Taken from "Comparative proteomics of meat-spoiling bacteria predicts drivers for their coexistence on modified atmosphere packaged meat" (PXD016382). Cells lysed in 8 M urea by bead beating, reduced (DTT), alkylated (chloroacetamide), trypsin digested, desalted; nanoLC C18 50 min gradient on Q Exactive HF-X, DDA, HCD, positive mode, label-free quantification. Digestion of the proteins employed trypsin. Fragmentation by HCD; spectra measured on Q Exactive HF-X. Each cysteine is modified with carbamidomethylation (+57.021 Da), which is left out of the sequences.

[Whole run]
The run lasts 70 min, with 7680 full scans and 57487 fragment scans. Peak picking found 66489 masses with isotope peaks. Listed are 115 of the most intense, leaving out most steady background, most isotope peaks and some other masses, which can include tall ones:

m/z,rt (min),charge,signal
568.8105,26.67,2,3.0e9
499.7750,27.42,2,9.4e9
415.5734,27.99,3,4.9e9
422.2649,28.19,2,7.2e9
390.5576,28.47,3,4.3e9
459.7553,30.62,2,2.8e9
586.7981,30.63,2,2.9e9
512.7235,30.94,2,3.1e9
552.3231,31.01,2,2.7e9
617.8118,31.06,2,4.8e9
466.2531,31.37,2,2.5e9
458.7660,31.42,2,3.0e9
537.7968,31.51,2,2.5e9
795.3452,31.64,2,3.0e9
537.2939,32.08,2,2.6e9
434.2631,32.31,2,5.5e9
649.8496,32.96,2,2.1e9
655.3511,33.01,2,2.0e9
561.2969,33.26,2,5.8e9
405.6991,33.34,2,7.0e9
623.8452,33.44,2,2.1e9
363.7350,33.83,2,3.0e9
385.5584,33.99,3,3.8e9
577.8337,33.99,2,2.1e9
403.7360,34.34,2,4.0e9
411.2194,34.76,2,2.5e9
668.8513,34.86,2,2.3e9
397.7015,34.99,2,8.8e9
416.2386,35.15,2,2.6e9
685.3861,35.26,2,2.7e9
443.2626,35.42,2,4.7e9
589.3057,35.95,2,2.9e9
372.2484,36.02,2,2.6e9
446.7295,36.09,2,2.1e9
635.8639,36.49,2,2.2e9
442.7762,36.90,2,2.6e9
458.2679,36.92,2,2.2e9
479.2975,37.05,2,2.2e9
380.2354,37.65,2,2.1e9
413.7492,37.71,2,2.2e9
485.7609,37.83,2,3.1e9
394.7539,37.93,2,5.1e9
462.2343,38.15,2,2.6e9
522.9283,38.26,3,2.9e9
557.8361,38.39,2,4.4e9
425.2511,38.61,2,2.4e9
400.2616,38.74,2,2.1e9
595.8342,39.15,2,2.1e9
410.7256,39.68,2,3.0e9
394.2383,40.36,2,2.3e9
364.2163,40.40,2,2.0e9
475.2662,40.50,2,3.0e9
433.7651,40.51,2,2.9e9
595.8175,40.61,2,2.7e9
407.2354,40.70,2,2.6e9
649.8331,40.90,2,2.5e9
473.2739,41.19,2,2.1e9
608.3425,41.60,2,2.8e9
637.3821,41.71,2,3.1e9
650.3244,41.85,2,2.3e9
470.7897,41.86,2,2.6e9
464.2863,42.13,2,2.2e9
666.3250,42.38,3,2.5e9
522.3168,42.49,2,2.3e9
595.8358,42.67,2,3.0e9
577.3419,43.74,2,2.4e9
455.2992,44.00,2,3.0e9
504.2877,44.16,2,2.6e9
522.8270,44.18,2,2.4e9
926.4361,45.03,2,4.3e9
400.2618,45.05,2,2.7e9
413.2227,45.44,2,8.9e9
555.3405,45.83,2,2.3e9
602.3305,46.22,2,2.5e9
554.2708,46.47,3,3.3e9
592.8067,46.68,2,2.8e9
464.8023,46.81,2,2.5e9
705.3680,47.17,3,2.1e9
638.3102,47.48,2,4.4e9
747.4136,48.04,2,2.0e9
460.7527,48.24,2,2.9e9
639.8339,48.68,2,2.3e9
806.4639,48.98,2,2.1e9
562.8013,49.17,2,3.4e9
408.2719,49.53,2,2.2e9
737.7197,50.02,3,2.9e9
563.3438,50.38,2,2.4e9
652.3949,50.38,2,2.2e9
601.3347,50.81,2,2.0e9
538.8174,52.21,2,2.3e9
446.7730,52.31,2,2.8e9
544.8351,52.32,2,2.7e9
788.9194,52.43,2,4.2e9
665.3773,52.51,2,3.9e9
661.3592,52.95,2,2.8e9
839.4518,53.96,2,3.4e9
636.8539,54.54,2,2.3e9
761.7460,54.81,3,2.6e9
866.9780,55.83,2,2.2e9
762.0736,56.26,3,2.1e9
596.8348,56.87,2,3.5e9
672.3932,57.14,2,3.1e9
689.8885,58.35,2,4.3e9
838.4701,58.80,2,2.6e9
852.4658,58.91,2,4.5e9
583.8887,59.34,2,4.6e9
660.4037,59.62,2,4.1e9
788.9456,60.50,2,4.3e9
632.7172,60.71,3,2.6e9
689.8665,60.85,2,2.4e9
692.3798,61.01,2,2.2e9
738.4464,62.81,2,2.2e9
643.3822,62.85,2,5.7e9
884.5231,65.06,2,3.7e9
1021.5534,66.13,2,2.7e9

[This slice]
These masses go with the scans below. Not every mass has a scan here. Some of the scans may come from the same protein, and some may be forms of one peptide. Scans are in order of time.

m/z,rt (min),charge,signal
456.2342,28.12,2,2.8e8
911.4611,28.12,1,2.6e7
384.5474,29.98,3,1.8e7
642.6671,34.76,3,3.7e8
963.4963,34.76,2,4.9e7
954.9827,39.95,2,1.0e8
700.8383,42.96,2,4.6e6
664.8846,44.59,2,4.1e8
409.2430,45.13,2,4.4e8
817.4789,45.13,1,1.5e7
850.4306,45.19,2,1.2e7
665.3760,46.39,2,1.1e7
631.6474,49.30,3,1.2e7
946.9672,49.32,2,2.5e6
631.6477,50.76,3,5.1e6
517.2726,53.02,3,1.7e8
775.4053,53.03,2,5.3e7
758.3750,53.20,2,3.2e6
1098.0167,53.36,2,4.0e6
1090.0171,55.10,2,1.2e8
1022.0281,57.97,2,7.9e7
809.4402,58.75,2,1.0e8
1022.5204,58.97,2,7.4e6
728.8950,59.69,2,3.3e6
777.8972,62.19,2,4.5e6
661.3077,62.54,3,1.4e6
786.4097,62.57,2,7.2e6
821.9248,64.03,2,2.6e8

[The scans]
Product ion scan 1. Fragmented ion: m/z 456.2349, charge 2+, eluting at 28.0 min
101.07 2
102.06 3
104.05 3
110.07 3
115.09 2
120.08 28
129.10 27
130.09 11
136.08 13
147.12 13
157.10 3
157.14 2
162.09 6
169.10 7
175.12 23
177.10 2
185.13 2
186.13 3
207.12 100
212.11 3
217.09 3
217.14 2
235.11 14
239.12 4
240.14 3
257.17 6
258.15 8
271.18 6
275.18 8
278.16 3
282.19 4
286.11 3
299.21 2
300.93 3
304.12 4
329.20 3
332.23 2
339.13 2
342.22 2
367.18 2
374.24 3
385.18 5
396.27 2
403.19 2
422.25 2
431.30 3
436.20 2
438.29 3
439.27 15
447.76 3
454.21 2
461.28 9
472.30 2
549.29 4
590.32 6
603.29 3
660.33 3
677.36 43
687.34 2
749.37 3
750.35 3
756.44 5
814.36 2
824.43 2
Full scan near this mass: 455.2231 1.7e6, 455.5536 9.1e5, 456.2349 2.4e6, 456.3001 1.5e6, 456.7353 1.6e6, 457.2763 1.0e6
Suggested sequence: SFSESVQK
Probability correct: 99%
Close rivals: -
Protein: Transketolase (tkt, A0A1D2K664)
Labelled peaks: y1 at 147.12, y2 at 275.18, y3 at 374.24, y4 at 461.28, y5 at 590.32, y6 at 677.36, y7 at 824.43, b2 at 235.11, y1-H2O at 129.10, y1-NH3 at 130.09, y2-H2O at 257.17, y2-NH3 at 258.15, y6-NH3 at 660.33, a2 at 207.12, int(SE) at 217.09, int(SES-H2O) at 286.11, int(SES) at 304.12, int(SESV) at 403.19, Imm-Q at 101.07, Imm-E at 102.06, Imm-F at 120.08

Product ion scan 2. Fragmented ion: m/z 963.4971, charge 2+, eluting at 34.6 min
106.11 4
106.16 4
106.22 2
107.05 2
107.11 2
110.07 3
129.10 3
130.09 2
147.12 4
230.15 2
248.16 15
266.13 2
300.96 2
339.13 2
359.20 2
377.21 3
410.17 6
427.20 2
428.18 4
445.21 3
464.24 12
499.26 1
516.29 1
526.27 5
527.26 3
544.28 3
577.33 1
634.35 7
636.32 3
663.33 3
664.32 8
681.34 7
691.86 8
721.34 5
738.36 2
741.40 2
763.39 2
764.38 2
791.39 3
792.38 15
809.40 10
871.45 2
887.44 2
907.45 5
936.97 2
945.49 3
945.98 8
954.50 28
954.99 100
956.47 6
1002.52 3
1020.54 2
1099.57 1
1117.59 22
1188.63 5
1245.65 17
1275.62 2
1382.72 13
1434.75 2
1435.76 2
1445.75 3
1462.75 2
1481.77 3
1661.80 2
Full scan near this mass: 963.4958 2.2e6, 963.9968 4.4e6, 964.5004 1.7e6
Suggested sequence: QGTSAVHGAPLGSEGISETK
Probability correct: 99%
Close rivals: -
Protein: Transketolase (tkt, A0A1D2K664)
Labelled peaks: y1 at 147.12, y2 at 248.16, y3 at 377.21, y4 at 464.24, y5 at 577.33, y6 at 634.35, y7 at 763.39, y9 at 907.45, y10 at 1020.54, y11 at 1117.59, y12 at 1188.63, y13 at 1245.65, y14 at 1382.72, y14++ at 691.86, y15 at 1481.77, y15++ at 741.40, b5 at 445.21, b6 at 544.28, b7 at 681.34, b8 at 738.36, b9 at 809.40, b16 at 1462.75, y1-H2O at 129.10, y1-NH3 at 130.09, y2-H2O at 230.15, y3-H2O at 359.20, y11-H2O at 1099.57, b5-H2O at 427.20, b5-NH3 at 428.18, b6-H2O at 526.27, b6-NH3 at 527.26, b7-H2O at 663.33, b7-NH3 at 664.32, b8-NH3 at 721.34, b9-H2O at 791.39, b9-NH3 at 792.38, b11-NH3 at 1002.52, b14-NH3 at 1275.62, b18-NH3 at 1661.80, a6 at 516.29, a16 at 1434.75, parent-H2O++ at 954.50, parent-NH3++ at 954.99, int(HGA) at 266.13, Imm-H at 110.07, a16 iso1 at 1435.76

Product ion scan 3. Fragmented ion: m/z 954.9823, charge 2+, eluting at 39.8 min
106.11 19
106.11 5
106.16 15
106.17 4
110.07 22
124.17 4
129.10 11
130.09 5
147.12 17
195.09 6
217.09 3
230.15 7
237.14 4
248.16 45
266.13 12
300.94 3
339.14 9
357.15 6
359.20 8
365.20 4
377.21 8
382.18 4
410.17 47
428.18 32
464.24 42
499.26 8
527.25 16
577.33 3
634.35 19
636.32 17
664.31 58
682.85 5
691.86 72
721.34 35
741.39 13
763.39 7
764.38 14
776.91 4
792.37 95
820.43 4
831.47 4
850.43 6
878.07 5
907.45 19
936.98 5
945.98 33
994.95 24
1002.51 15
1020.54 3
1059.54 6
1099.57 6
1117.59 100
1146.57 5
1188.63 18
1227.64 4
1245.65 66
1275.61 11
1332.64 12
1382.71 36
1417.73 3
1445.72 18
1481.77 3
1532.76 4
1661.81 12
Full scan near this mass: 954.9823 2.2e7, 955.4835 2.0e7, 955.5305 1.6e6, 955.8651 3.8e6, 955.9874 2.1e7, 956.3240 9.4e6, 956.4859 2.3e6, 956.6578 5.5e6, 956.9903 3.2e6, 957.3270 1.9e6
Against scan 2, this peptide measures about 17.03 Da lighter. The peaks in common include scan 2's y10, y11, y12, y13, y14, y14++, y15 and y15++. Moved by the same mass: scan 2's b5 to 428.18, b6 to 527.25, b7 to 664.31, b8 to 721.34, b9 to 792.37.
Suggested sequence: [Gln->pyro-Glu]-QGTSAVHGAPLGSEGISETK
Probability correct: 99%
Close rivals: -
Protein: Transketolase (tkt, A0A1D2K664)
Labelled peaks: y1 at 147.12, y2 at 248.16, y3 at 377.21, y4 at 464.24, y5 at 577.33, y6 at 634.35, y7 at 763.39, y8 at 850.43, y9 at 907.45, y10 at 1020.54, y11 at 1117.59, y12 at 1188.63, y13 at 1245.65, y14 at 1382.71, y14++ at 691.86, y15 at 1481.77, y15++ at 741.39, y16++ at 776.91, y17++ at 820.43, b4 at 357.15, b5 at 428.18, b6 at 527.25, b7 at 664.31, b8 at 721.34, b9 at 792.37, b11 at 1002.51, b12 at 1059.54, b13 at 1146.57, b14 at 1275.61, b15 at 1332.64, b16 at 1445.72, b17 at 1532.76, b18 at 1661.81, y1-H2O at 129.10, y1-NH3 at 130.09, y2-H2O at 230.15, y3-H2O at 359.20, y11-H2O at 1099.57, y13-H2O at 1227.64, y14-H2O++ at 682.85, b4-H2O at 339.14, b5-H2O at 410.17, a6 at 499.26, a7 at 636.32, a9 at 764.38, a16 at 1417.73, parent-H2O++ at 945.98, int(HG) at 195.09, int(SE) at 217.09, int(VH) at 237.14, int(HGA) at 266.13, int(AVHG) at 365.20, Imm-H at 110.07

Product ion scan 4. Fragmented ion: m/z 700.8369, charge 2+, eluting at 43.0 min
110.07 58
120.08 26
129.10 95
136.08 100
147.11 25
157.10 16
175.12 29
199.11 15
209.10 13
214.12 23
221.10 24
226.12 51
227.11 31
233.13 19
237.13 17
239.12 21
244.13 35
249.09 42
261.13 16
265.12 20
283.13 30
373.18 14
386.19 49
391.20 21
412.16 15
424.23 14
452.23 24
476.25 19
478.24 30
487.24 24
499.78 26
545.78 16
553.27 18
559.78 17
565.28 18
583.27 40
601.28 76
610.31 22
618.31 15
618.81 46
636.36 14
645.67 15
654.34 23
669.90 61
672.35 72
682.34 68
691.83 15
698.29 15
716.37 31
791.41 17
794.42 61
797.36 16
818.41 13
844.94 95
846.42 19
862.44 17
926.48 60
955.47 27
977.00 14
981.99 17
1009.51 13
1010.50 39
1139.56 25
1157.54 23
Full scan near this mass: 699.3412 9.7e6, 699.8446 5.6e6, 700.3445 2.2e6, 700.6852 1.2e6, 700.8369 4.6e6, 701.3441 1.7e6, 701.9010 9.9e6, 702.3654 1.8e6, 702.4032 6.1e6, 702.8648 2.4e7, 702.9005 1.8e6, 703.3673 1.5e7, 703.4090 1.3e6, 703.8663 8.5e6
Suggested sequence: DKFNVVDHYTY
Probability correct: 99%
Close rivals: -
Protein: Transketolase (tkt, A0A1D2K664)
Labelled peaks: y2 at 283.13, y4 at 583.27, y5 at 698.29, y6 at 797.36, y9 at 1157.54, b2 at 244.13, b3 at 391.20, b7 at 818.41, b8 at 955.47, b8++ at 478.24, b9++ at 559.78, b10++ at 610.31, y2-H2O at 265.12, b2-H2O at 226.12, b2-NH3 at 227.11, b4-H2O at 487.24, parent-H2O++ at 691.83, Imm-H at 110.07, Imm-F at 120.08, Imm-Y at 136.08

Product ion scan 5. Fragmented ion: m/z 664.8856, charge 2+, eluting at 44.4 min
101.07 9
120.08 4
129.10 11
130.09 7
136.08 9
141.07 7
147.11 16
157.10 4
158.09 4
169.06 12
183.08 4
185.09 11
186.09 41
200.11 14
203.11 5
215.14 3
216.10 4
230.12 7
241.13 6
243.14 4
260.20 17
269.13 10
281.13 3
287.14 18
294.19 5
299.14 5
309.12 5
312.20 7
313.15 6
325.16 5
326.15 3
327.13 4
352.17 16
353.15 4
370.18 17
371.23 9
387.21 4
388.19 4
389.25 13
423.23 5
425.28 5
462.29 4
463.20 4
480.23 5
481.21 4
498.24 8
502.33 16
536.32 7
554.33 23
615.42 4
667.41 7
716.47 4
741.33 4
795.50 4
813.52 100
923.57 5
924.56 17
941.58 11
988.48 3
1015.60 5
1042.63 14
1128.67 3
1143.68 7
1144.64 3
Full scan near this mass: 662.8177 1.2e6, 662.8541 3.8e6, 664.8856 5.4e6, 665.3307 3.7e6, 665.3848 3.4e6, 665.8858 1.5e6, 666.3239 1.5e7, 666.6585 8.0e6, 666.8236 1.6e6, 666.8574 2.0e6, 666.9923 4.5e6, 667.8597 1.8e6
Suggested sequence: ANTTQPTIIEIK
Probability correct: 99%
Close rivals: -
Protein: Transketolase (tkt, A0A1D2K664)
Labelled peaks: y1 at 147.11, y2 at 260.20, y3 at 389.25, y4 at 502.33, y6 at 716.47, y7 at 813.52, y8 at 941.58, y9 at 1042.63, y10 at 1143.68, b2 at 186.09, b3 at 287.14, b4 at 388.19, y1-H2O at 129.10, y1-NH3 at 130.09, y3-H2O at 371.23, y7-H2O at 795.50, y8-H2O at 923.57, y8-NH3 at 924.56, y8-H2O++ at 462.29, b2-NH3 at 169.06, b3-H2O at 269.13, b4-H2O at 370.18, b5-H2O at 498.24, a2 at 158.09, int(TT-H2O) at 185.09, int(TT) at 203.11, int(TI) at 215.14, int(NT) at 216.10, int(TQ) at 230.12, int(IE) at 243.14, int(PTI-H2O) at 294.19, int(PTI) at 312.20, int(PTII) at 425.28, int(PTIIE) at 554.33, int(PTIIEI) at 667.41, Imm-Q at 101.07

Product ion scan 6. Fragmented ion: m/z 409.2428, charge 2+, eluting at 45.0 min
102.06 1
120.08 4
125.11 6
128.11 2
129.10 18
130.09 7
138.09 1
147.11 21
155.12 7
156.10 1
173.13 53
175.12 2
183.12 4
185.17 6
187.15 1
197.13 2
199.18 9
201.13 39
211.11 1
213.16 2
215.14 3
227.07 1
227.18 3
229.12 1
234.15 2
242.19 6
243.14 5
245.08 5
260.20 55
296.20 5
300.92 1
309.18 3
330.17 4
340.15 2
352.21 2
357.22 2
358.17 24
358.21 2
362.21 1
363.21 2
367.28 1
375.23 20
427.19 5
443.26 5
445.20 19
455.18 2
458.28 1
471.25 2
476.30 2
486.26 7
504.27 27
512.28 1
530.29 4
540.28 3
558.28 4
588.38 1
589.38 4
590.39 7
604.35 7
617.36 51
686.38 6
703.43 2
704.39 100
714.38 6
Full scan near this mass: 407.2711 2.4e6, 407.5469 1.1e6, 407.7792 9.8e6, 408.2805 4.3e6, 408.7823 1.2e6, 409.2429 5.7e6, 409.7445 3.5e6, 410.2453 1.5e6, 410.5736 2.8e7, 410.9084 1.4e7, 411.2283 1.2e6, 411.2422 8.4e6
Suggested sequence: LSIEDLK
Probability correct: 99%
Close rivals: -
Protein: Transketolase (tkt, A0A1D2K664)
Labelled peaks: y1 at 147.11, y2 at 260.20, y3 at 375.23, y4 at 504.27, y5 at 617.36, y5++ at 309.18, y6 at 704.39, b2 at 201.13, b4 at 443.26, b5 at 558.28, y1-H2O at 129.10, y1-NH3 at 130.09, y2-H2O at 242.19, y3-H2O at 357.22, y4-H2O at 486.26, y6-H2O at 686.38, b2-H2O at 183.12, b3-H2O at 296.20, b5-H2O at 540.28, a2 at 173.13, a5 at 530.29, int(IE-CO) at 215.14, int(ED-H2O) at 227.07, int(DL) at 229.12, int(IE) at 243.14, int(ED) at 245.08, int(SIE) at 330.17, int(IED-H2O) at 340.15, int(IED) at 358.17, int(SIED) at 445.20, int(IEDL) at 471.25, Imm-E at 102.06

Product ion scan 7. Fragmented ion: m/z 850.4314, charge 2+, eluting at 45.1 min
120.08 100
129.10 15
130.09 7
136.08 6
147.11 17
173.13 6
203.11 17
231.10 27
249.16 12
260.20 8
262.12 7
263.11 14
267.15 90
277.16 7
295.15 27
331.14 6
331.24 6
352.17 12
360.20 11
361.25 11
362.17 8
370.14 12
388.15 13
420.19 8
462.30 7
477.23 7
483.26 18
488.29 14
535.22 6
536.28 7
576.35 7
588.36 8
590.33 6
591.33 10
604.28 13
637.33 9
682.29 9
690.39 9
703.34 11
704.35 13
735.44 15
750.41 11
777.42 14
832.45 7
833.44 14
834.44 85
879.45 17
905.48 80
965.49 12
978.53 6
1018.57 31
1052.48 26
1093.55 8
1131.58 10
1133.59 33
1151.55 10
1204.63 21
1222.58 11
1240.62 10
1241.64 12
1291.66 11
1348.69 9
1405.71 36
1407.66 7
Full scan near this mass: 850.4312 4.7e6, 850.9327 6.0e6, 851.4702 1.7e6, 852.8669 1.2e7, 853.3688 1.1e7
Suggested sequence: FFGGSADLAGSNNTTIK
Probability correct: 99%
Close rivals: -
Protein: Transketolase (tkt, A0A1D2K664)
Labelled peaks: y1 at 147.11, y2 at 260.20, y3 at 361.25, y4 at 462.30, y6 at 690.39, y7 at 777.42, y8 at 834.44, y9 at 905.48, y10 at 1018.57, y11 at 1133.59, y12 at 1204.63, y13 at 1291.66, y14 at 1348.69, y15 at 1405.71, b2 at 295.15, b3 at 352.17, b7 at 682.29, y1-H2O at 129.10, y1-NH3 at 130.09, y13-H2O++ at 637.33, a2 at 267.15, int(TT) at 203.11, int(FGG) at 262.12, Imm-F at 120.08

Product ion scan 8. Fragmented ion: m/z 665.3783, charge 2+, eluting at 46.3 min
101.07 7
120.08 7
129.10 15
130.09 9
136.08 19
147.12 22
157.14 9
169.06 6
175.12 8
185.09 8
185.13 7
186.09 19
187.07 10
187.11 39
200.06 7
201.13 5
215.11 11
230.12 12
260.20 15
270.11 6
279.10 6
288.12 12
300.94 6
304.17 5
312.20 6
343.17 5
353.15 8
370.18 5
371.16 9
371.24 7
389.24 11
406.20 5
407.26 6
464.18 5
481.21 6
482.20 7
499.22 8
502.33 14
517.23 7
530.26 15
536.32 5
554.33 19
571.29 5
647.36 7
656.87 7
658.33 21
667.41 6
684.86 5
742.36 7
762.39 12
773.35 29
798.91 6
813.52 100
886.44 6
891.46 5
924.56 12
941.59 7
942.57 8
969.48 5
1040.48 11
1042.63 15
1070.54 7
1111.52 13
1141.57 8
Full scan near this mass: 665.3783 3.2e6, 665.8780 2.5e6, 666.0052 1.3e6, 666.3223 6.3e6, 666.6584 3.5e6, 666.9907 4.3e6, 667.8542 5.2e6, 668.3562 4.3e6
Relative to scan 5, this peptide measures about 0.99 Da heavier. Shared peaks include scan 5's y1, y2, y3, y4, y7, y8 and y9. Shifted by that mass: that scan's b2 to 187.07, b3 to 288.12.
Suggested sequence: AN[Deamidated]TTQPTIIEIK
Probability correct: 85%
Close rivals: -
Protein: Transketolase (tkt, A0A1D2K664)
Labelled peaks: y1 at 147.12, y2 at 260.20, y3 at 389.24, y4 at 502.33, y7 at 813.52, y7++ at 407.26, y8 at 941.59, y9 at 1042.63, b2 at 187.07, b3 at 288.12, b5 at 517.23, b10 at 1070.54, y1-H2O at 129.10, y1-NH3 at 130.09, y3-H2O at 371.24, y8-NH3 at 924.56, b2-H2O at 169.06, b3-H2O at 270.11, b4-H2O at 371.16, b5-H2O at 499.22, parent-NH3++ at 656.87, int(PTI) at 312.20, int(PTIIE) at 554.33, int(PTIIEI) at 667.41, Imm-Q at 101.07

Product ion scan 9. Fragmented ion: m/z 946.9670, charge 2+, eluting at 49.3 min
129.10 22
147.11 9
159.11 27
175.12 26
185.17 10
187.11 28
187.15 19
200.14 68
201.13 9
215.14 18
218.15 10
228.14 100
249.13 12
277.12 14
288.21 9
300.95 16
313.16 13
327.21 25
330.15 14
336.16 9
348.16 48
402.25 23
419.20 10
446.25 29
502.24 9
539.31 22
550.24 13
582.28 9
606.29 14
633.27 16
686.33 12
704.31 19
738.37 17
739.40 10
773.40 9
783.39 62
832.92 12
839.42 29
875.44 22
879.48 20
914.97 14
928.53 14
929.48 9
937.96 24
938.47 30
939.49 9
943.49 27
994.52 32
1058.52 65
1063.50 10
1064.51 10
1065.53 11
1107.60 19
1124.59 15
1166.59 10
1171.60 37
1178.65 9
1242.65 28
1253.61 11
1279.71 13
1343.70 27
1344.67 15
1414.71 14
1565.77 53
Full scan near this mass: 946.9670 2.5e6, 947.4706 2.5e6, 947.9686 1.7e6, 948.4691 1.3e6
Suggested sequence: EFAMATALN[Deamidated]GM[Oxidation]SLHGGLR
Probability correct: 99%
Close rivals: -
Protein: Transketolase (tkt, A0A1D2K664)
Labelled peaks: y1 at 175.12, y2 at 288.21, y4 at 402.25, y5 at 539.31, y9 at 943.49, y10 at 1058.52, y11 at 1171.60, y12 at 1242.65, y13 at 1343.70, y15++ at 773.40, b2 at 277.12, b3 at 348.16, b5 at 550.24, y10-CH4SO at 994.52, y11-CH4SO at 1107.60, b3-H2O at 330.15, b7-H2O at 704.31, a2 at 249.13, parent-H2O++ at 937.96, int(GGL) at 228.14

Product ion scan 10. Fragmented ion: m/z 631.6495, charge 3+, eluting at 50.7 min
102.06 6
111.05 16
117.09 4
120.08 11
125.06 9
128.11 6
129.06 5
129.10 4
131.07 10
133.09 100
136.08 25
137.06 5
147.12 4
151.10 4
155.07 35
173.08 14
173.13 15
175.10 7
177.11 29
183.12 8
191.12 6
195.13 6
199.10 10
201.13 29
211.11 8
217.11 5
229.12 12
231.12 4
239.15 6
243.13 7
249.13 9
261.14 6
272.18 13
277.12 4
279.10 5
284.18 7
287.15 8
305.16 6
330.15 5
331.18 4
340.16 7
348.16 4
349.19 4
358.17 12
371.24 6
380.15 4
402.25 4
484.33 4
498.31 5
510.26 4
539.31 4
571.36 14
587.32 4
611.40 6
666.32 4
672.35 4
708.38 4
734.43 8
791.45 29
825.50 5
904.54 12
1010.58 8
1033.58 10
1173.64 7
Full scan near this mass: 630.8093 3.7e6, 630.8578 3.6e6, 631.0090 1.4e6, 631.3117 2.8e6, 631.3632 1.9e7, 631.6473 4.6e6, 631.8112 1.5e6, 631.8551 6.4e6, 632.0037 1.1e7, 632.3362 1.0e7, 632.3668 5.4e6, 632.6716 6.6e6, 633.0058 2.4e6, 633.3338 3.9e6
Suggested sequence: unknown

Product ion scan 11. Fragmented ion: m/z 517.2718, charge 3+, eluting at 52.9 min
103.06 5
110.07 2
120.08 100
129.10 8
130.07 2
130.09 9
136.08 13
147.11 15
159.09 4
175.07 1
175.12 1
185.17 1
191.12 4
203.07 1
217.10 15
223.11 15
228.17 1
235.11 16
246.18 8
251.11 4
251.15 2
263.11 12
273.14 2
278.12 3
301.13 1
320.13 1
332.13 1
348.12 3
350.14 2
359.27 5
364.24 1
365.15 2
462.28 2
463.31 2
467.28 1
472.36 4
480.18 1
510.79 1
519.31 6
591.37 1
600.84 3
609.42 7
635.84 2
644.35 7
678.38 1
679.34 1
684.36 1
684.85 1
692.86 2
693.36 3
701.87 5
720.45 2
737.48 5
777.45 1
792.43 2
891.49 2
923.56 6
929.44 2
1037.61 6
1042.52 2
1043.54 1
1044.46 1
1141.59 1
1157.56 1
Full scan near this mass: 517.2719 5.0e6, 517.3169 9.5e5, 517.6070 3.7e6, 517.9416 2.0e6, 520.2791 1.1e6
Suggested sequence: FDSYNWQHLLVK
Probability correct: 99%
Close rivals: -
Protein: Transketolase (tkt, A0A1D2K664)
Labelled peaks: y1 at 147.11, y2 at 246.18, y3 at 359.27, y4 at 472.36, y5 at 609.42, y6 at 737.48, y7 at 923.56, y7++ at 462.28, y8 at 1037.61, y8++ at 519.31, y9++ at 600.84, y10++ at 644.35, y11++ at 701.87, b2 at 263.11, b3 at 350.14, y1-H2O at 129.10, y1-NH3 at 130.09, y2-H2O at 228.17, y6-NH3 at 720.45, y8-NH3++ at 510.79, y10-NH3++ at 635.84, y11-H2O++ at 692.86, y11-NH3++ at 693.36, b3-H2O at 332.13, a2 at 235.11, int(DS-CO) at 175.07, int(DS) at 203.07, int(SY-CO) at 223.11, int(SY) at 251.11, int(HL) at 251.15, int(NW-CO) at 273.14, int(YN) at 278.12, int(NW) at 301.13, int(HLL) at 364.24, int(SYN) at 365.15, int(HLLV) at 463.31, int(DSYN) at 480.18, Imm-H at 110.07, Imm-F at 120.08, Imm-Y at 136.08, Imm-W at 159.09

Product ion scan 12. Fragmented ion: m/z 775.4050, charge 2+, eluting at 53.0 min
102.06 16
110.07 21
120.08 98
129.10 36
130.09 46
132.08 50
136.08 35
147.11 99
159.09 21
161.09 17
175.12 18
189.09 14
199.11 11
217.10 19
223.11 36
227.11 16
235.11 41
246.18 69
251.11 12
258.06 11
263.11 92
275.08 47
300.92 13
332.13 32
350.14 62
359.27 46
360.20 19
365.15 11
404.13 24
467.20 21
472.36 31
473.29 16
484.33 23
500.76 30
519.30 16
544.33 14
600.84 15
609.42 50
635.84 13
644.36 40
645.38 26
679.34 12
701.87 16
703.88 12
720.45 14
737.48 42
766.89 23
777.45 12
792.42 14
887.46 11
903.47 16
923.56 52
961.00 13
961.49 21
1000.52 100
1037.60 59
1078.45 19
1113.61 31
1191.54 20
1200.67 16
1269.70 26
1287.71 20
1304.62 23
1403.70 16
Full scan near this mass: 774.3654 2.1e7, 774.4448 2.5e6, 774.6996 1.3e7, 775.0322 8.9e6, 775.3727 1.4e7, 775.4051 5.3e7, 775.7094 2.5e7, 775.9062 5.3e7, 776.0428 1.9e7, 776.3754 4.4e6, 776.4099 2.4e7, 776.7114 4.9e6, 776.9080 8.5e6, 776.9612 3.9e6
The same neutral mass as scan 11, at another charge and at about the same time. Recurring here: that scan's y5, y6, y7, y8, y8++, y9++, y10++ and y11++.
Suggested sequence: FDSYNWQHLLVK
Probability correct: 99%
Close rivals: -
Protein: Transketolase (tkt, A0A1D2K664)
Labelled peaks: y1 at 147.11, y2 at 246.18, y3 at 359.27, y4 at 472.36, y5 at 609.42, y6 at 737.48, y7 at 923.56, y8 at 1037.60, y8++ at 519.30, y9 at 1200.67, y9++ at 600.84, y10 at 1287.71, y10++ at 644.36, y11++ at 701.87, b2 at 263.11, b3 at 350.14, b8 at 1078.45, b9 at 1191.54, b10 at 1304.62, b11 at 1403.70, y1-H2O at 129.10, y1-NH3 at 130.09, y6-NH3 at 720.45, y10-H2O at 1269.70, y10-NH3++ at 635.84, b3-H2O at 332.13, a2 at 235.11, parent-NH3++ at 766.89, int(SY-CO) at 223.11, int(SY) at 251.11, int(SYN) at 365.15, Imm-H at 110.07, Imm-F at 120.08, Imm-Y at 136.08, Imm-W at 159.09
Further peaks fit a co-eluting peptide: NCEFYGFHGVLPEETALGQR [z=3] - y1 at 175.12, b2 at 275.08, y3 at 360.20, b3 at 404.13, y4 at 473.29, y5 at 544.33, y6 at 645.38, y8 at 903.47, y9 at 1000.52, y10 at 1113.61

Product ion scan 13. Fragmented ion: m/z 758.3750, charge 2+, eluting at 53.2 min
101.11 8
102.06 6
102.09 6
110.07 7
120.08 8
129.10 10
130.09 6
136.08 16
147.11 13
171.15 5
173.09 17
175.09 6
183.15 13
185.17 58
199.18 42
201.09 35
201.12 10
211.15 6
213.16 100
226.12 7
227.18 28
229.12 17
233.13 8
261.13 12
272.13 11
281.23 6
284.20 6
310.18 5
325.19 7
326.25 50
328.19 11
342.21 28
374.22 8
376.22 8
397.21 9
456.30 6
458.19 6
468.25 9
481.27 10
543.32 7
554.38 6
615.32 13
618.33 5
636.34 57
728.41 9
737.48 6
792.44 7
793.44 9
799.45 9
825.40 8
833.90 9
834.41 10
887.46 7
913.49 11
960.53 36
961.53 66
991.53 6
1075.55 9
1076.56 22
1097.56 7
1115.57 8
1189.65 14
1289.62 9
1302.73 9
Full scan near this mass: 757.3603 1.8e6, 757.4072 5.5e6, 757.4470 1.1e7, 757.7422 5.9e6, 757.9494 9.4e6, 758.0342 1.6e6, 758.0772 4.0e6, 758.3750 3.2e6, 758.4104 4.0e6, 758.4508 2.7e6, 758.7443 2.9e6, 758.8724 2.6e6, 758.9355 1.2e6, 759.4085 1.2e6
Suggested sequence: AEAEW[Oxidation]NALFASYK
Probability correct: 90%
Close rivals: -
Protein: Transketolase (tkt, A0A1D2K664)
Labelled peaks: y1 at 147.11, y2 at 310.18, y3 at 397.21, y4 at 468.25, y5 at 615.32, y6 at 728.41, y7 at 799.45, y8 at 913.49, y9 at 1115.57, b2 at 201.09, b3 at 272.13, y1-H2O at 129.10, y1-NH3 at 130.09, y9-H2O at 1097.56, a2 at 173.09, Imm-K at 101.11, Imm-E at 102.06, Imm-F at 120.08, Imm-Y at 136.08

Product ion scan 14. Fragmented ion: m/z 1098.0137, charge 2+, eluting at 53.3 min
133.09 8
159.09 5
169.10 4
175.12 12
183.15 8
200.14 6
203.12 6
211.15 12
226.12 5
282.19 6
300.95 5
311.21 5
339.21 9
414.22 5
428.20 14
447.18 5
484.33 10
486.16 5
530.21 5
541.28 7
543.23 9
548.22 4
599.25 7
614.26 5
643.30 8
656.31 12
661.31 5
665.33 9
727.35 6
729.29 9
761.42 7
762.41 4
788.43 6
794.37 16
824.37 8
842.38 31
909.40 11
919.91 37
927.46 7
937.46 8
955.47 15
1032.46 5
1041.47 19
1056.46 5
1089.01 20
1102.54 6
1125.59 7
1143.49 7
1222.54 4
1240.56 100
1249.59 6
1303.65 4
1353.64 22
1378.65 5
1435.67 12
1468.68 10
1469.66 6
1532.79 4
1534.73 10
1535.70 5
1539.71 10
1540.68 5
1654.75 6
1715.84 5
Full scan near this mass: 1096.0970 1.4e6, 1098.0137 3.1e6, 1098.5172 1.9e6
Suggested sequence: LPAGW[Oxidation]DADLPSFDEGSSTASR
Probability correct: 90%
Close rivals: -
Protein: Transketolase (tkt, A0A1D2K664)
Labelled peaks: y1 at 175.12, y7 at 665.33, y8 at 794.37, y9 at 909.40, y10 at 1056.46, y12 at 1240.56, y13 at 1353.64, y14 at 1468.68, y15 at 1539.71, y16 at 1654.75, y20++ at 1041.47, b2 at 211.15, b3 at 282.19, b4 at 339.21, b5 at 541.28, b6 at 656.31, b7 at 727.35, b8 at 842.38, b9 at 955.47, y12-H2O at 1222.54, y17-H2O++ at 919.91, y20-H2O++ at 1032.46, b8-H2O at 824.37, b9-H2O at 937.46, a2 at 183.15, a4 at 311.21, parent-H2O++ at 1089.01, int(PA) at 169.10, int(PAG) at 226.12, int(PAGW[Oxidation]) at 428.20, int(PAGW[Oxidation]D) at 543.23, Imm-W at 159.09

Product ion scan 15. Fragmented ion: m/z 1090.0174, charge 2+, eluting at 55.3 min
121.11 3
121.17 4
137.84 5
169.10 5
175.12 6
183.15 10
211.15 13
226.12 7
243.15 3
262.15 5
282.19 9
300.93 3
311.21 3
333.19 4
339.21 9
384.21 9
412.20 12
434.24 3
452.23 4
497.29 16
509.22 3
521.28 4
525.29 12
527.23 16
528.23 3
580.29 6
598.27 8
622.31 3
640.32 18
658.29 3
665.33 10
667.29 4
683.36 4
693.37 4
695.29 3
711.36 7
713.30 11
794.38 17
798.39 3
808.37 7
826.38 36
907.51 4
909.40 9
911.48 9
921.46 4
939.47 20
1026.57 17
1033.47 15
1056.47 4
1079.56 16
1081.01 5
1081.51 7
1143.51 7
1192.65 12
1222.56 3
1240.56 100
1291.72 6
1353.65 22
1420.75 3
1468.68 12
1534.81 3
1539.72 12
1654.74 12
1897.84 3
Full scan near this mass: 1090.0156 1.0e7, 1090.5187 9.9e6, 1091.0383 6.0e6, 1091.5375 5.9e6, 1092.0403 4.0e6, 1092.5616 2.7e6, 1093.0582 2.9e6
Against scan 14, this peptide measures about 15.99 Da lighter. The peaks in common include scan 14's y8, y9, y10, y12, y13, y14, y15 and y16. Shifted by that mass: that scan's b5 to 525.29, b6 to 640.32, b7 to 711.36, b8 to 826.38, b9 to 939.47.
Suggested sequence: LPAGWDADLPSFDEGSSTASR
Probability correct: 99%
Close rivals: -
Protein: Transketolase (tkt, A0A1D2K664)
Labelled peaks: y1 at 175.12, y2 at 262.15, y3 at 333.19, y4 at 434.24, y5 at 521.28, y7 at 665.33, y8 at 794.38, y9 at 909.40, y10 at 1056.47, y11 at 1143.51, y12 at 1240.56, y13 at 1353.65, y14 at 1468.68, y15 at 1539.72, y16 at 1654.74, y18 at 1897.84, y20++ at 1033.47, b2 at 211.15, b3 at 282.19, b4 at 339.21, b5 at 525.29, b6 at 640.32, b7 at 711.36, b8 at 826.38, b9 at 939.47, y12-H2O at 1222.56, b6-H2O at 622.31, b8-H2O at 808.37, b9-H2O at 921.46, a2 at 183.15, a4 at 311.21, a5 at 497.29, a7 at 683.36, a8 at 798.39, a9 at 911.48, parent-H2O++ at 1081.01, int(PA) at 169.10, int(PAG) at 226.12, int(PAGW) at 412.20, int(PAGWD) at 527.23, int(PAGWDA) at 598.27, parent-H2O++ iso1 at 1081.51

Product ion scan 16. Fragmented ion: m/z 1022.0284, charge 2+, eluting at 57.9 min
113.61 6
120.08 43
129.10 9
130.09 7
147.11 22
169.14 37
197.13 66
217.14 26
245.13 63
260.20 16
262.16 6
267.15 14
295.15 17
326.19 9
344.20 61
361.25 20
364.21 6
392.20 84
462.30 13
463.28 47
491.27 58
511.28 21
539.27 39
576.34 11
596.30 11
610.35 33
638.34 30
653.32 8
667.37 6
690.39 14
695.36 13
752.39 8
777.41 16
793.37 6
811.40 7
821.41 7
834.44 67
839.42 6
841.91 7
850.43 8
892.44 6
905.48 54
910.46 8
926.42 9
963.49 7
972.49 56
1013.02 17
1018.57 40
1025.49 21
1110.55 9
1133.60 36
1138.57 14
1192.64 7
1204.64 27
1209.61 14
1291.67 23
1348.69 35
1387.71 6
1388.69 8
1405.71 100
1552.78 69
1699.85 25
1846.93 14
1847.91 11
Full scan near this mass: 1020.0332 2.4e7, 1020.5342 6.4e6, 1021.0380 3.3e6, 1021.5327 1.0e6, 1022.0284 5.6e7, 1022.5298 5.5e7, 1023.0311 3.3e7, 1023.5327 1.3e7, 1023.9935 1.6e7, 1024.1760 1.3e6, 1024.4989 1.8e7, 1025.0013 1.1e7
Relative to scan 7, this peptide measures about 343.19 Da heavier. Shared peaks include that scan's y8, y9, y10, y11, y12, y13, y14 and y15. Shifted by that mass: scan 7's b2 to 638.34 (b5 here), b3 to 695.36 (b6 here), b7 to 1025.49 (b10 here).
Suggested sequence: VPFFFGGSADLAGSNNTTIK
Probability correct: 99%
Close rivals: -
Protein: Transketolase (tkt, A0A1D2K664)
Labelled peaks: y1 at 147.11, y2 at 260.20, y3 at 361.25, y4 at 462.30, y5 at 576.34, y6 at 690.39, y7 at 777.41, y8 at 834.44, y9 at 905.48, y10 at 1018.57, y11 at 1133.60, y12 at 1204.64, y13 at 1291.67, y14 at 1348.69, y15 at 1405.71, y16 at 1552.78, y17 at 1699.85, y17++ at 850.43, y18 at 1846.93, y19++ at 972.49, b2 at 197.13, b3 at 344.20, b4 at 491.27, b5 at 638.34, b6 at 695.36, b7 at 752.39, b8 at 839.42, b9 at 910.46, b10 at 1025.49, b11 at 1138.57, b12 at 1209.61, y1-H2O at 129.10, y1-NH3 at 130.09, y15-H2O at 1387.71, y15-NH3 at 1388.69, y17-NH3++ at 841.91, y19-H2O++ at 963.49, b3-H2O at 326.19, b8-H2O at 821.41, b9-H2O at 892.44, a2 at 169.14, a4 at 463.28, a5 at 610.35, a6 at 667.37, parent-H2O++ at 1013.02, int(PF-CO) at 217.14, int(PF) at 245.13, int(FF-CO) at 267.15, int(FF) at 295.15, int(PFF) at 392.20, int(PFFF) at 539.27, int(PFFFG) at 596.30, int(PFFFGG) at 653.32, Imm-F at 120.08

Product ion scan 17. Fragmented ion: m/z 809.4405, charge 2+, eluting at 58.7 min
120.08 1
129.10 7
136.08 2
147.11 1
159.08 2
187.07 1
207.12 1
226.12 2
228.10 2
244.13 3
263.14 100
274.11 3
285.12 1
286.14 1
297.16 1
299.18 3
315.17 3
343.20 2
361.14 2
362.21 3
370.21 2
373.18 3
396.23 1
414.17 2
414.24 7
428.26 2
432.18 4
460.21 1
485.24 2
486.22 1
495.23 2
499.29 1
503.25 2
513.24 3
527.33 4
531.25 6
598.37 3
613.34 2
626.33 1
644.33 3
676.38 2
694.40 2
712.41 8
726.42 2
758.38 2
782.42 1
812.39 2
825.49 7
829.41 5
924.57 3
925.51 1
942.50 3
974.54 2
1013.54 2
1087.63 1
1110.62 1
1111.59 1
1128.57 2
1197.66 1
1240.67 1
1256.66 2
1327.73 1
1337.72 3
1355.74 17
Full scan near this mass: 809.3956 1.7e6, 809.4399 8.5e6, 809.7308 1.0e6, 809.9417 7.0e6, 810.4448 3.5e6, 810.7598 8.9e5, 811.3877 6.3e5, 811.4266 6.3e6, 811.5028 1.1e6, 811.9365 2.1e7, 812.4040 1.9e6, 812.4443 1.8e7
Suggested sequence: ASSGEVINAIADKVPF
Probability correct: 99%
Close rivals: -
Protein: Transketolase (tkt, A0A1D2K664)
Labelled peaks: y2 at 263.14, y3 at 362.21, y6 at 676.38, y9 at 974.54, y10 at 1087.63, b2 at 159.08, b5 at 432.18, b6 at 531.25, b7 at 644.33, b8 at 758.38, b9 at 829.41, b10 at 942.50, b11 at 1013.54, b12 at 1128.57, b13 at 1256.66, b14 at 1355.74, b3-H2O at 228.10, b4-H2O at 285.12, b5-H2O at 414.17, b6-H2O at 513.24, b7-H2O at 626.33, b9-NH3 at 812.39, b14-H2O at 1337.72, a6 at 503.25, int(GE) at 187.07, int(DK) at 244.13, int(SGE) at 274.11, int(GEV) at 286.14, int(INA) at 299.18, int(ADK) at 315.17, int(DKV) at 343.20, int(SSGE) at 361.14, int(NAIA) at 370.21, int(SGEV) at 373.18, int(ADKV) at 414.24, int(IADK) at 428.26, Imm-F at 120.08

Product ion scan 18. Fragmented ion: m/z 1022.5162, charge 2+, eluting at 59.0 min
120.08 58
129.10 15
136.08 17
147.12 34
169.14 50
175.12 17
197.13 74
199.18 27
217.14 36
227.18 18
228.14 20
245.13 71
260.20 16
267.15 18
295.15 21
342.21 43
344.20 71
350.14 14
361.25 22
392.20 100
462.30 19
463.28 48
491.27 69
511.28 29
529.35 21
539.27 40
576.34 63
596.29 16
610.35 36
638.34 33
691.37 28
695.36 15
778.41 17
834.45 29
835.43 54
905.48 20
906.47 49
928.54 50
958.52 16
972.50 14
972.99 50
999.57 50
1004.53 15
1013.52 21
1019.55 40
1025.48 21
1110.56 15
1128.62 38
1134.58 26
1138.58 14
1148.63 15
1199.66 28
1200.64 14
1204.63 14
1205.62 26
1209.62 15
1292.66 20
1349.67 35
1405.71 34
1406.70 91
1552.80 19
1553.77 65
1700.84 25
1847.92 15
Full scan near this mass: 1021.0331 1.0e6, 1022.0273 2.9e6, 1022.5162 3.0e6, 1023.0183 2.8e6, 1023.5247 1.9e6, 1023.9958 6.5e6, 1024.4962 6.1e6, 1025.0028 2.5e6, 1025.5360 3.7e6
Against scan 16, the neutral mass is about 0.98 Da heavier. Recurring here: that scan's b10, b11, b12, y1, y2, y3, y4 and y5. Moved by the same mass: that scan's y6 to 691.37, y7 to 778.41, y8 to 835.43, y9 to 906.47, y10 to 1019.55.
Suggested sequence: VPFFFGGSADLAGSN[Deamidated]NTTIK
Probability correct: 95%
Close rivals: -
Protein: Transketolase (tkt, A0A1D2K664)
Labelled peaks: y1 at 147.12, y2 at 260.20, y3 at 361.25, y4 at 462.30, y5 at 576.34, y6 at 691.37, y7 at 778.41, y8 at 835.43, y9 at 906.47, y10 at 1019.55, y11 at 1134.58, y12 at 1205.62, y13 at 1292.66, y14 at 1349.67, y15 at 1406.70, y16 at 1553.77, y17 at 1700.84, y18 at 1847.92, y19++ at 972.99, b2 at 197.13, b3 at 344.20, b4 at 491.27, b5 at 638.34, b6 at 695.36, b10 at 1025.48, b11 at 1138.58, b12 at 1209.62, y1-H2O at 129.10, a2 at 169.14, a4 at 463.28, a5 at 610.35, parent-H2O++ at 1013.52, int(PF-CO) at 217.14, int(PF) at 245.13, int(FF-CO) at 267.15, int(FF) at 295.15, int(PFF) at 392.20, int(PFFF) at 539.27, Imm-F at 120.08

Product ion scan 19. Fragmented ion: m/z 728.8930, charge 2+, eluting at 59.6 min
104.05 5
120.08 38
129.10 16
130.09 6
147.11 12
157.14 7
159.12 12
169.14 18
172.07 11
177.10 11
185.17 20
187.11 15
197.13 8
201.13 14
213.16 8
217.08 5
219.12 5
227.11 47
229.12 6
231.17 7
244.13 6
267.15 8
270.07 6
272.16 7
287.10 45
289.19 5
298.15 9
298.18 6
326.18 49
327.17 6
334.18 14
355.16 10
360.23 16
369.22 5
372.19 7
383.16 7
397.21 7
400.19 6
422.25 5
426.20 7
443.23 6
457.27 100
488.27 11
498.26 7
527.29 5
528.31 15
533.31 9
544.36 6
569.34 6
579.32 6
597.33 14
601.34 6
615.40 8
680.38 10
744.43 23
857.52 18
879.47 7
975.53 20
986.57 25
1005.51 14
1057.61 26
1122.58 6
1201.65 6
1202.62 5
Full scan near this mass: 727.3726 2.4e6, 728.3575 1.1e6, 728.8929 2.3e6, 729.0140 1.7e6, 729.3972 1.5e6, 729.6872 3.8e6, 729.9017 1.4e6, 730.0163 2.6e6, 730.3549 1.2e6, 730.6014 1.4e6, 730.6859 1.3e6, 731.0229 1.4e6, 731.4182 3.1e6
Suggested sequence: GNDLAEIEAAIAAAK
Probability correct: 99%
Close rivals: -
Protein: Transketolase (tkt, A0A1D2K664)
Labelled peaks: y1 at 147.11, y3 at 289.19, y4 at 360.23, y7 at 615.40, y8 at 744.43, y9 at 857.52, y10 at 986.57, y11 at 1057.61, b2 at 172.07, b3 at 287.10, b4 at 400.19, y1-H2O at 129.10, y1-NH3 at 130.09, y2-NH3 at 201.13, y3-NH3 at 272.16, b3-NH3 at 270.07, b4-NH3 at 383.16, a4 at 372.19

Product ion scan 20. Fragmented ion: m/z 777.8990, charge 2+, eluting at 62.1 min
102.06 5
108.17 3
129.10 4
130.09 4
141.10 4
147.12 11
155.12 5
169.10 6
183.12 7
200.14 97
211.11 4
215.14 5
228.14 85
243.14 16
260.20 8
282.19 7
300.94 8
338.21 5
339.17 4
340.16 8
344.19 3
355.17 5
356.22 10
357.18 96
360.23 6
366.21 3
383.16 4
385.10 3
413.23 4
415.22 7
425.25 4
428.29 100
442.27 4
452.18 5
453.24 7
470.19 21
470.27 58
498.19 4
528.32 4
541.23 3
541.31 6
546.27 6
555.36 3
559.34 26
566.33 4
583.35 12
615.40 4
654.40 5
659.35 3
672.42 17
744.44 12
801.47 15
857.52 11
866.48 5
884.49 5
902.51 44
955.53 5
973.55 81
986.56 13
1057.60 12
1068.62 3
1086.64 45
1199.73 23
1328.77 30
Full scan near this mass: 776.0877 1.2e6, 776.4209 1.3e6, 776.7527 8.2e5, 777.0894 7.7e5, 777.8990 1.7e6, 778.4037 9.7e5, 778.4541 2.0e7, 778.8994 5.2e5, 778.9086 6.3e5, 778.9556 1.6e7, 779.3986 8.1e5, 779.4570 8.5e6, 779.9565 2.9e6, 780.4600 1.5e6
Suggested sequence: DGN[Ammonia-loss]DLAEIEAAIAAAK
Probability correct: 35%
Close rivals: -
Protein: Transketolase (tkt, A0A1D2K664), if the peptide is right
Labelled peaks: y1 at 147.12, y4 at 360.23, y8 at 744.44, y9 at 857.52, y10 at 986.56, y11 at 1057.60, b4 at 385.10, b5 at 498.19, y1-H2O at 129.10, y1-NH3 at 130.09, y2-H2O at 200.14, a5 at 470.19, Imm-E at 102.06

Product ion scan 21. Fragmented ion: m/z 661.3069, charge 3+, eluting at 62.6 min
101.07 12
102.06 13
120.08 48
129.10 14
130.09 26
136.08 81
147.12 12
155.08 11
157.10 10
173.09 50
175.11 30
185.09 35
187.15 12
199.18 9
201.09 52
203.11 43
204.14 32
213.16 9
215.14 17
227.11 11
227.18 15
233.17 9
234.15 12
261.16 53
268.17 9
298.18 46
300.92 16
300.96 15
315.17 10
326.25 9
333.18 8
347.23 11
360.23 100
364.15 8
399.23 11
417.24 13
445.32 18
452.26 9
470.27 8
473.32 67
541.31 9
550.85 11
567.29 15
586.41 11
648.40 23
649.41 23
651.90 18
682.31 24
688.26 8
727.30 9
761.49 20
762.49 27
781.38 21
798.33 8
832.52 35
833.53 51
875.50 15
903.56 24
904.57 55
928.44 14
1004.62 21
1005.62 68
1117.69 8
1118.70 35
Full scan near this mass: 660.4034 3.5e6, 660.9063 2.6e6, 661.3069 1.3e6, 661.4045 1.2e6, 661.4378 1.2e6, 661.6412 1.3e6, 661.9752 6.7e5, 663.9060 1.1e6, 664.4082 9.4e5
Suggested sequence: AEYPELAQQFVDSFEGK + an aluminium ion in place of three protons (+23.958 Da) (site open)
Probability correct: 90%
Close rivals: -
Protein: Transketolase (tkt, A0A1D2K664)
Labelled peaks: y1 at 147.12, y2 at 204.14, y3 at 333.18, y5 at 567.29, y6 at 682.31, y7 at 781.38, b2 at 201.09, b3 at 364.15, b6 at 727.30, b7 at 798.33, y1-H2O at 129.10, y1-NH3 at 130.09, y3-H2O at 315.17, a2 at 173.09, Imm-Q at 101.07, Imm-E at 102.06, Imm-F at 120.08, Imm-Y at 136.08

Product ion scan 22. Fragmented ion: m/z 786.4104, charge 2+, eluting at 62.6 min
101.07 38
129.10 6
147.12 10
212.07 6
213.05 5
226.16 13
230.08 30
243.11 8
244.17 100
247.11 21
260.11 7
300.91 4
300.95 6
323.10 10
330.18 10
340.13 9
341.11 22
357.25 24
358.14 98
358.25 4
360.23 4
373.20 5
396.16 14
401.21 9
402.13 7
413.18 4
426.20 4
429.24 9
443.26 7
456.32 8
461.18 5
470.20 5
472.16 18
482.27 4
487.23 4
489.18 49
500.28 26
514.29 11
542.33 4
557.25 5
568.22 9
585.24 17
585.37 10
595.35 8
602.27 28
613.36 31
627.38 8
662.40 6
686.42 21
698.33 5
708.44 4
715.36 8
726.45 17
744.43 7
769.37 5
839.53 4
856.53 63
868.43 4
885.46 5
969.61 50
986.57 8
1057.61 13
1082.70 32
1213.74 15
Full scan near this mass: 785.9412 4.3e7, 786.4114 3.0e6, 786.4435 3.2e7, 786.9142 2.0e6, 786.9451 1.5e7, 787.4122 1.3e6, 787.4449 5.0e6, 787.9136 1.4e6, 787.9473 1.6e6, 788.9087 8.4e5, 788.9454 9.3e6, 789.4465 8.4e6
Relative to scan 19, the neutral mass is about 115.03 Da heavier. Shared peaks include scan 19's y1, y4, y8, y10 and y11. Moved by the same mass: that scan's b3 to 402.13 (b4 here).
Suggested sequence: DGNDLAEIEAAIAAAK
Probability correct: 80%
Close rivals: DNGDLAEIEAAIAAAK (prob. 10%)
Protein: Transketolase (tkt, A0A1D2K664), if the peptide is right
Labelled peaks, assuming the first: y1 at 147.12, y4 at 360.23, y8 at 744.43, y10 at 986.57, y11 at 1057.61, b4 at 402.13, y1-H2O at 129.10
Further peaks fit a co-eluting peptide: DNQMLIAVTEVIPK [z=2] - b2 at 230.08, y2 at 244.17, y3 at 357.25, b3 at 358.14, y4 at 456.32, b4 at 489.18, y5 at 585.37, b5 at 602.27, y6 at 686.42, b6 at 715.36, y8 at 856.53, b8 at 885.46, y9 at 969.61, y10 at 1082.70, y11 at 1213.74

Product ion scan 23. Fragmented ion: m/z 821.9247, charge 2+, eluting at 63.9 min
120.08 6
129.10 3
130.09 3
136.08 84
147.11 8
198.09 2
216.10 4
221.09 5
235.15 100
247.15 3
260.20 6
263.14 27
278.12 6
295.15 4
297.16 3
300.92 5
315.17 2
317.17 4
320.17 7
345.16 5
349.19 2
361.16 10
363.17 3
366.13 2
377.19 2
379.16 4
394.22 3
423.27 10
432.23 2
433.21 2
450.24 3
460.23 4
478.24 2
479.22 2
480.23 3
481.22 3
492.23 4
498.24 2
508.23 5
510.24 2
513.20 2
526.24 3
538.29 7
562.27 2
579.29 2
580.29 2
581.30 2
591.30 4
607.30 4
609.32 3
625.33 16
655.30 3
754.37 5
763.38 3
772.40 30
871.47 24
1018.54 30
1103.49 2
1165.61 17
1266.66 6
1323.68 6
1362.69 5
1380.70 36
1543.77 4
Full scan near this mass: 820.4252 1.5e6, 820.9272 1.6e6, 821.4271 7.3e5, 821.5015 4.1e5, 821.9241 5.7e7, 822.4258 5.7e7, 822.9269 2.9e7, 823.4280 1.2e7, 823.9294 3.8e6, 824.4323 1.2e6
Suggested sequence: VYGGTFFVFSDYLK
Probability correct: 99%
Close rivals: -
Protein: Transketolase (tkt, A0A1D2K664)
Labelled peaks: y1 at 147.11, y2 at 260.20, y3 at 423.27, y4 at 538.29, y5 at 625.33, y6 at 772.40, y7 at 871.47, y8 at 1018.54, y9 at 1165.61, y10 at 1266.66, y11 at 1323.68, y12 at 1380.70, y13 at 1543.77, b2 at 263.14, b3 at 320.17, b4 at 377.19, b5 at 478.24, y1-H2O at 129.10, y1-NH3 at 130.09, y12-H2O at 1362.69, y13-H2O++ at 763.38, b5-H2O at 460.23, b6-H2O at 607.30, b7-H2O at 754.37, a2 at 235.15, a4 at 349.19, int(GGT-H2O) at 198.09, int(GGT) at 216.10, int(YG) at 221.09, int(FV) at 247.15, int(YGG) at 278.12, int(FF) at 295.15, int(GGTF) at 363.17, int(SDY) at 366.13, int(YGGT) at 379.16, int(FFV) at 394.22, int(SDYL) at 479.22, int(FSDY) at 513.20, Imm-F at 120.08, Imm-Y at 136.08

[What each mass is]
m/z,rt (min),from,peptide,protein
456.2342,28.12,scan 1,SFSESVQK,tkt
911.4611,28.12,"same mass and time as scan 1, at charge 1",SFSESVQK,tkt
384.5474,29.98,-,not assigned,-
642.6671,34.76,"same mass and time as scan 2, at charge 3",QGTSAVHGAPLGSEGISETK,tkt
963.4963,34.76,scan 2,QGTSAVHGAPLGSEGISETK,tkt
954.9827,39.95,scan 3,[Gln->pyro-Glu]-QGTSAVHGAPLGSEGISETK,tkt
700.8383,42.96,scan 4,DKFNVVDHYTY,tkt
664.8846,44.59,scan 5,ANTTQPTIIEIK,tkt
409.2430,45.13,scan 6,LSIEDLK,tkt
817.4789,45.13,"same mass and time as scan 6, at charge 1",LSIEDLK,tkt
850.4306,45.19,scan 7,FFGGSADLAGSNNTTIK,tkt
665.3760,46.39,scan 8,AN[Deamidated]TTQPTIIEIK,tkt
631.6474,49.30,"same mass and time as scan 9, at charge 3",EFAMATALN[Deamidated]GM[Oxidation]SLHGGLR,tkt
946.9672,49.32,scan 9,EFAMATALN[Deamidated]GM[Oxidation]SLHGGLR,tkt
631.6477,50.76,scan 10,not assigned,-
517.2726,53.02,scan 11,FDSYNWQHLLVK,tkt
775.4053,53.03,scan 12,FDSYNWQHLLVK,tkt
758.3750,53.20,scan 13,AEAEW[Oxidation]NALFASYK,tkt
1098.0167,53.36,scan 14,LPAGW[Oxidation]DADLPSFDEGSSTASR,tkt
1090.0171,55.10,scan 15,LPAGWDADLPSFDEGSSTASR,tkt
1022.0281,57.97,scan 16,VPFFFGGSADLAGSNNTTIK,tkt
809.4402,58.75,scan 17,ASSGEVINAIADKVPF,tkt
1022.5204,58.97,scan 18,VPFFFGGSADLAGSN[Deamidated]NTTIK,tkt
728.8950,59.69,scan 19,GNDLAEIEAAIAAAK,tkt
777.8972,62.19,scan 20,DGN[Ammonia-loss]DLAEIEAAIAAAK (only a guess),"tkt, if the peptide is right"
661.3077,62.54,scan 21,AEYPELAQQFVDSFEGK with an aluminium ion in place of three protons (+23.958 Da); the site is not settled,tkt
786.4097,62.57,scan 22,DGNDLAEIEAAIAAAK (uncertain),"tkt, if the peptide is right"
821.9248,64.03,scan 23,VYGGTFFVFSDYLK,tkt

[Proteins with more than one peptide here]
- Scans 1, 2, 3, 4, 5, 6, 7, 8, 9, 11, 12, 13, 14, 15, 16, 17, 18, 19, 21 and 23: 15 peptides of Transketolase (tkt, A0A1D2K664). These scans cover residues 84-90, 142-152, 198-205, 207-218, 220-246, 256-275, 306-389 and 410-441 of its 663 residues. Scans 20 and 22 may belong here too.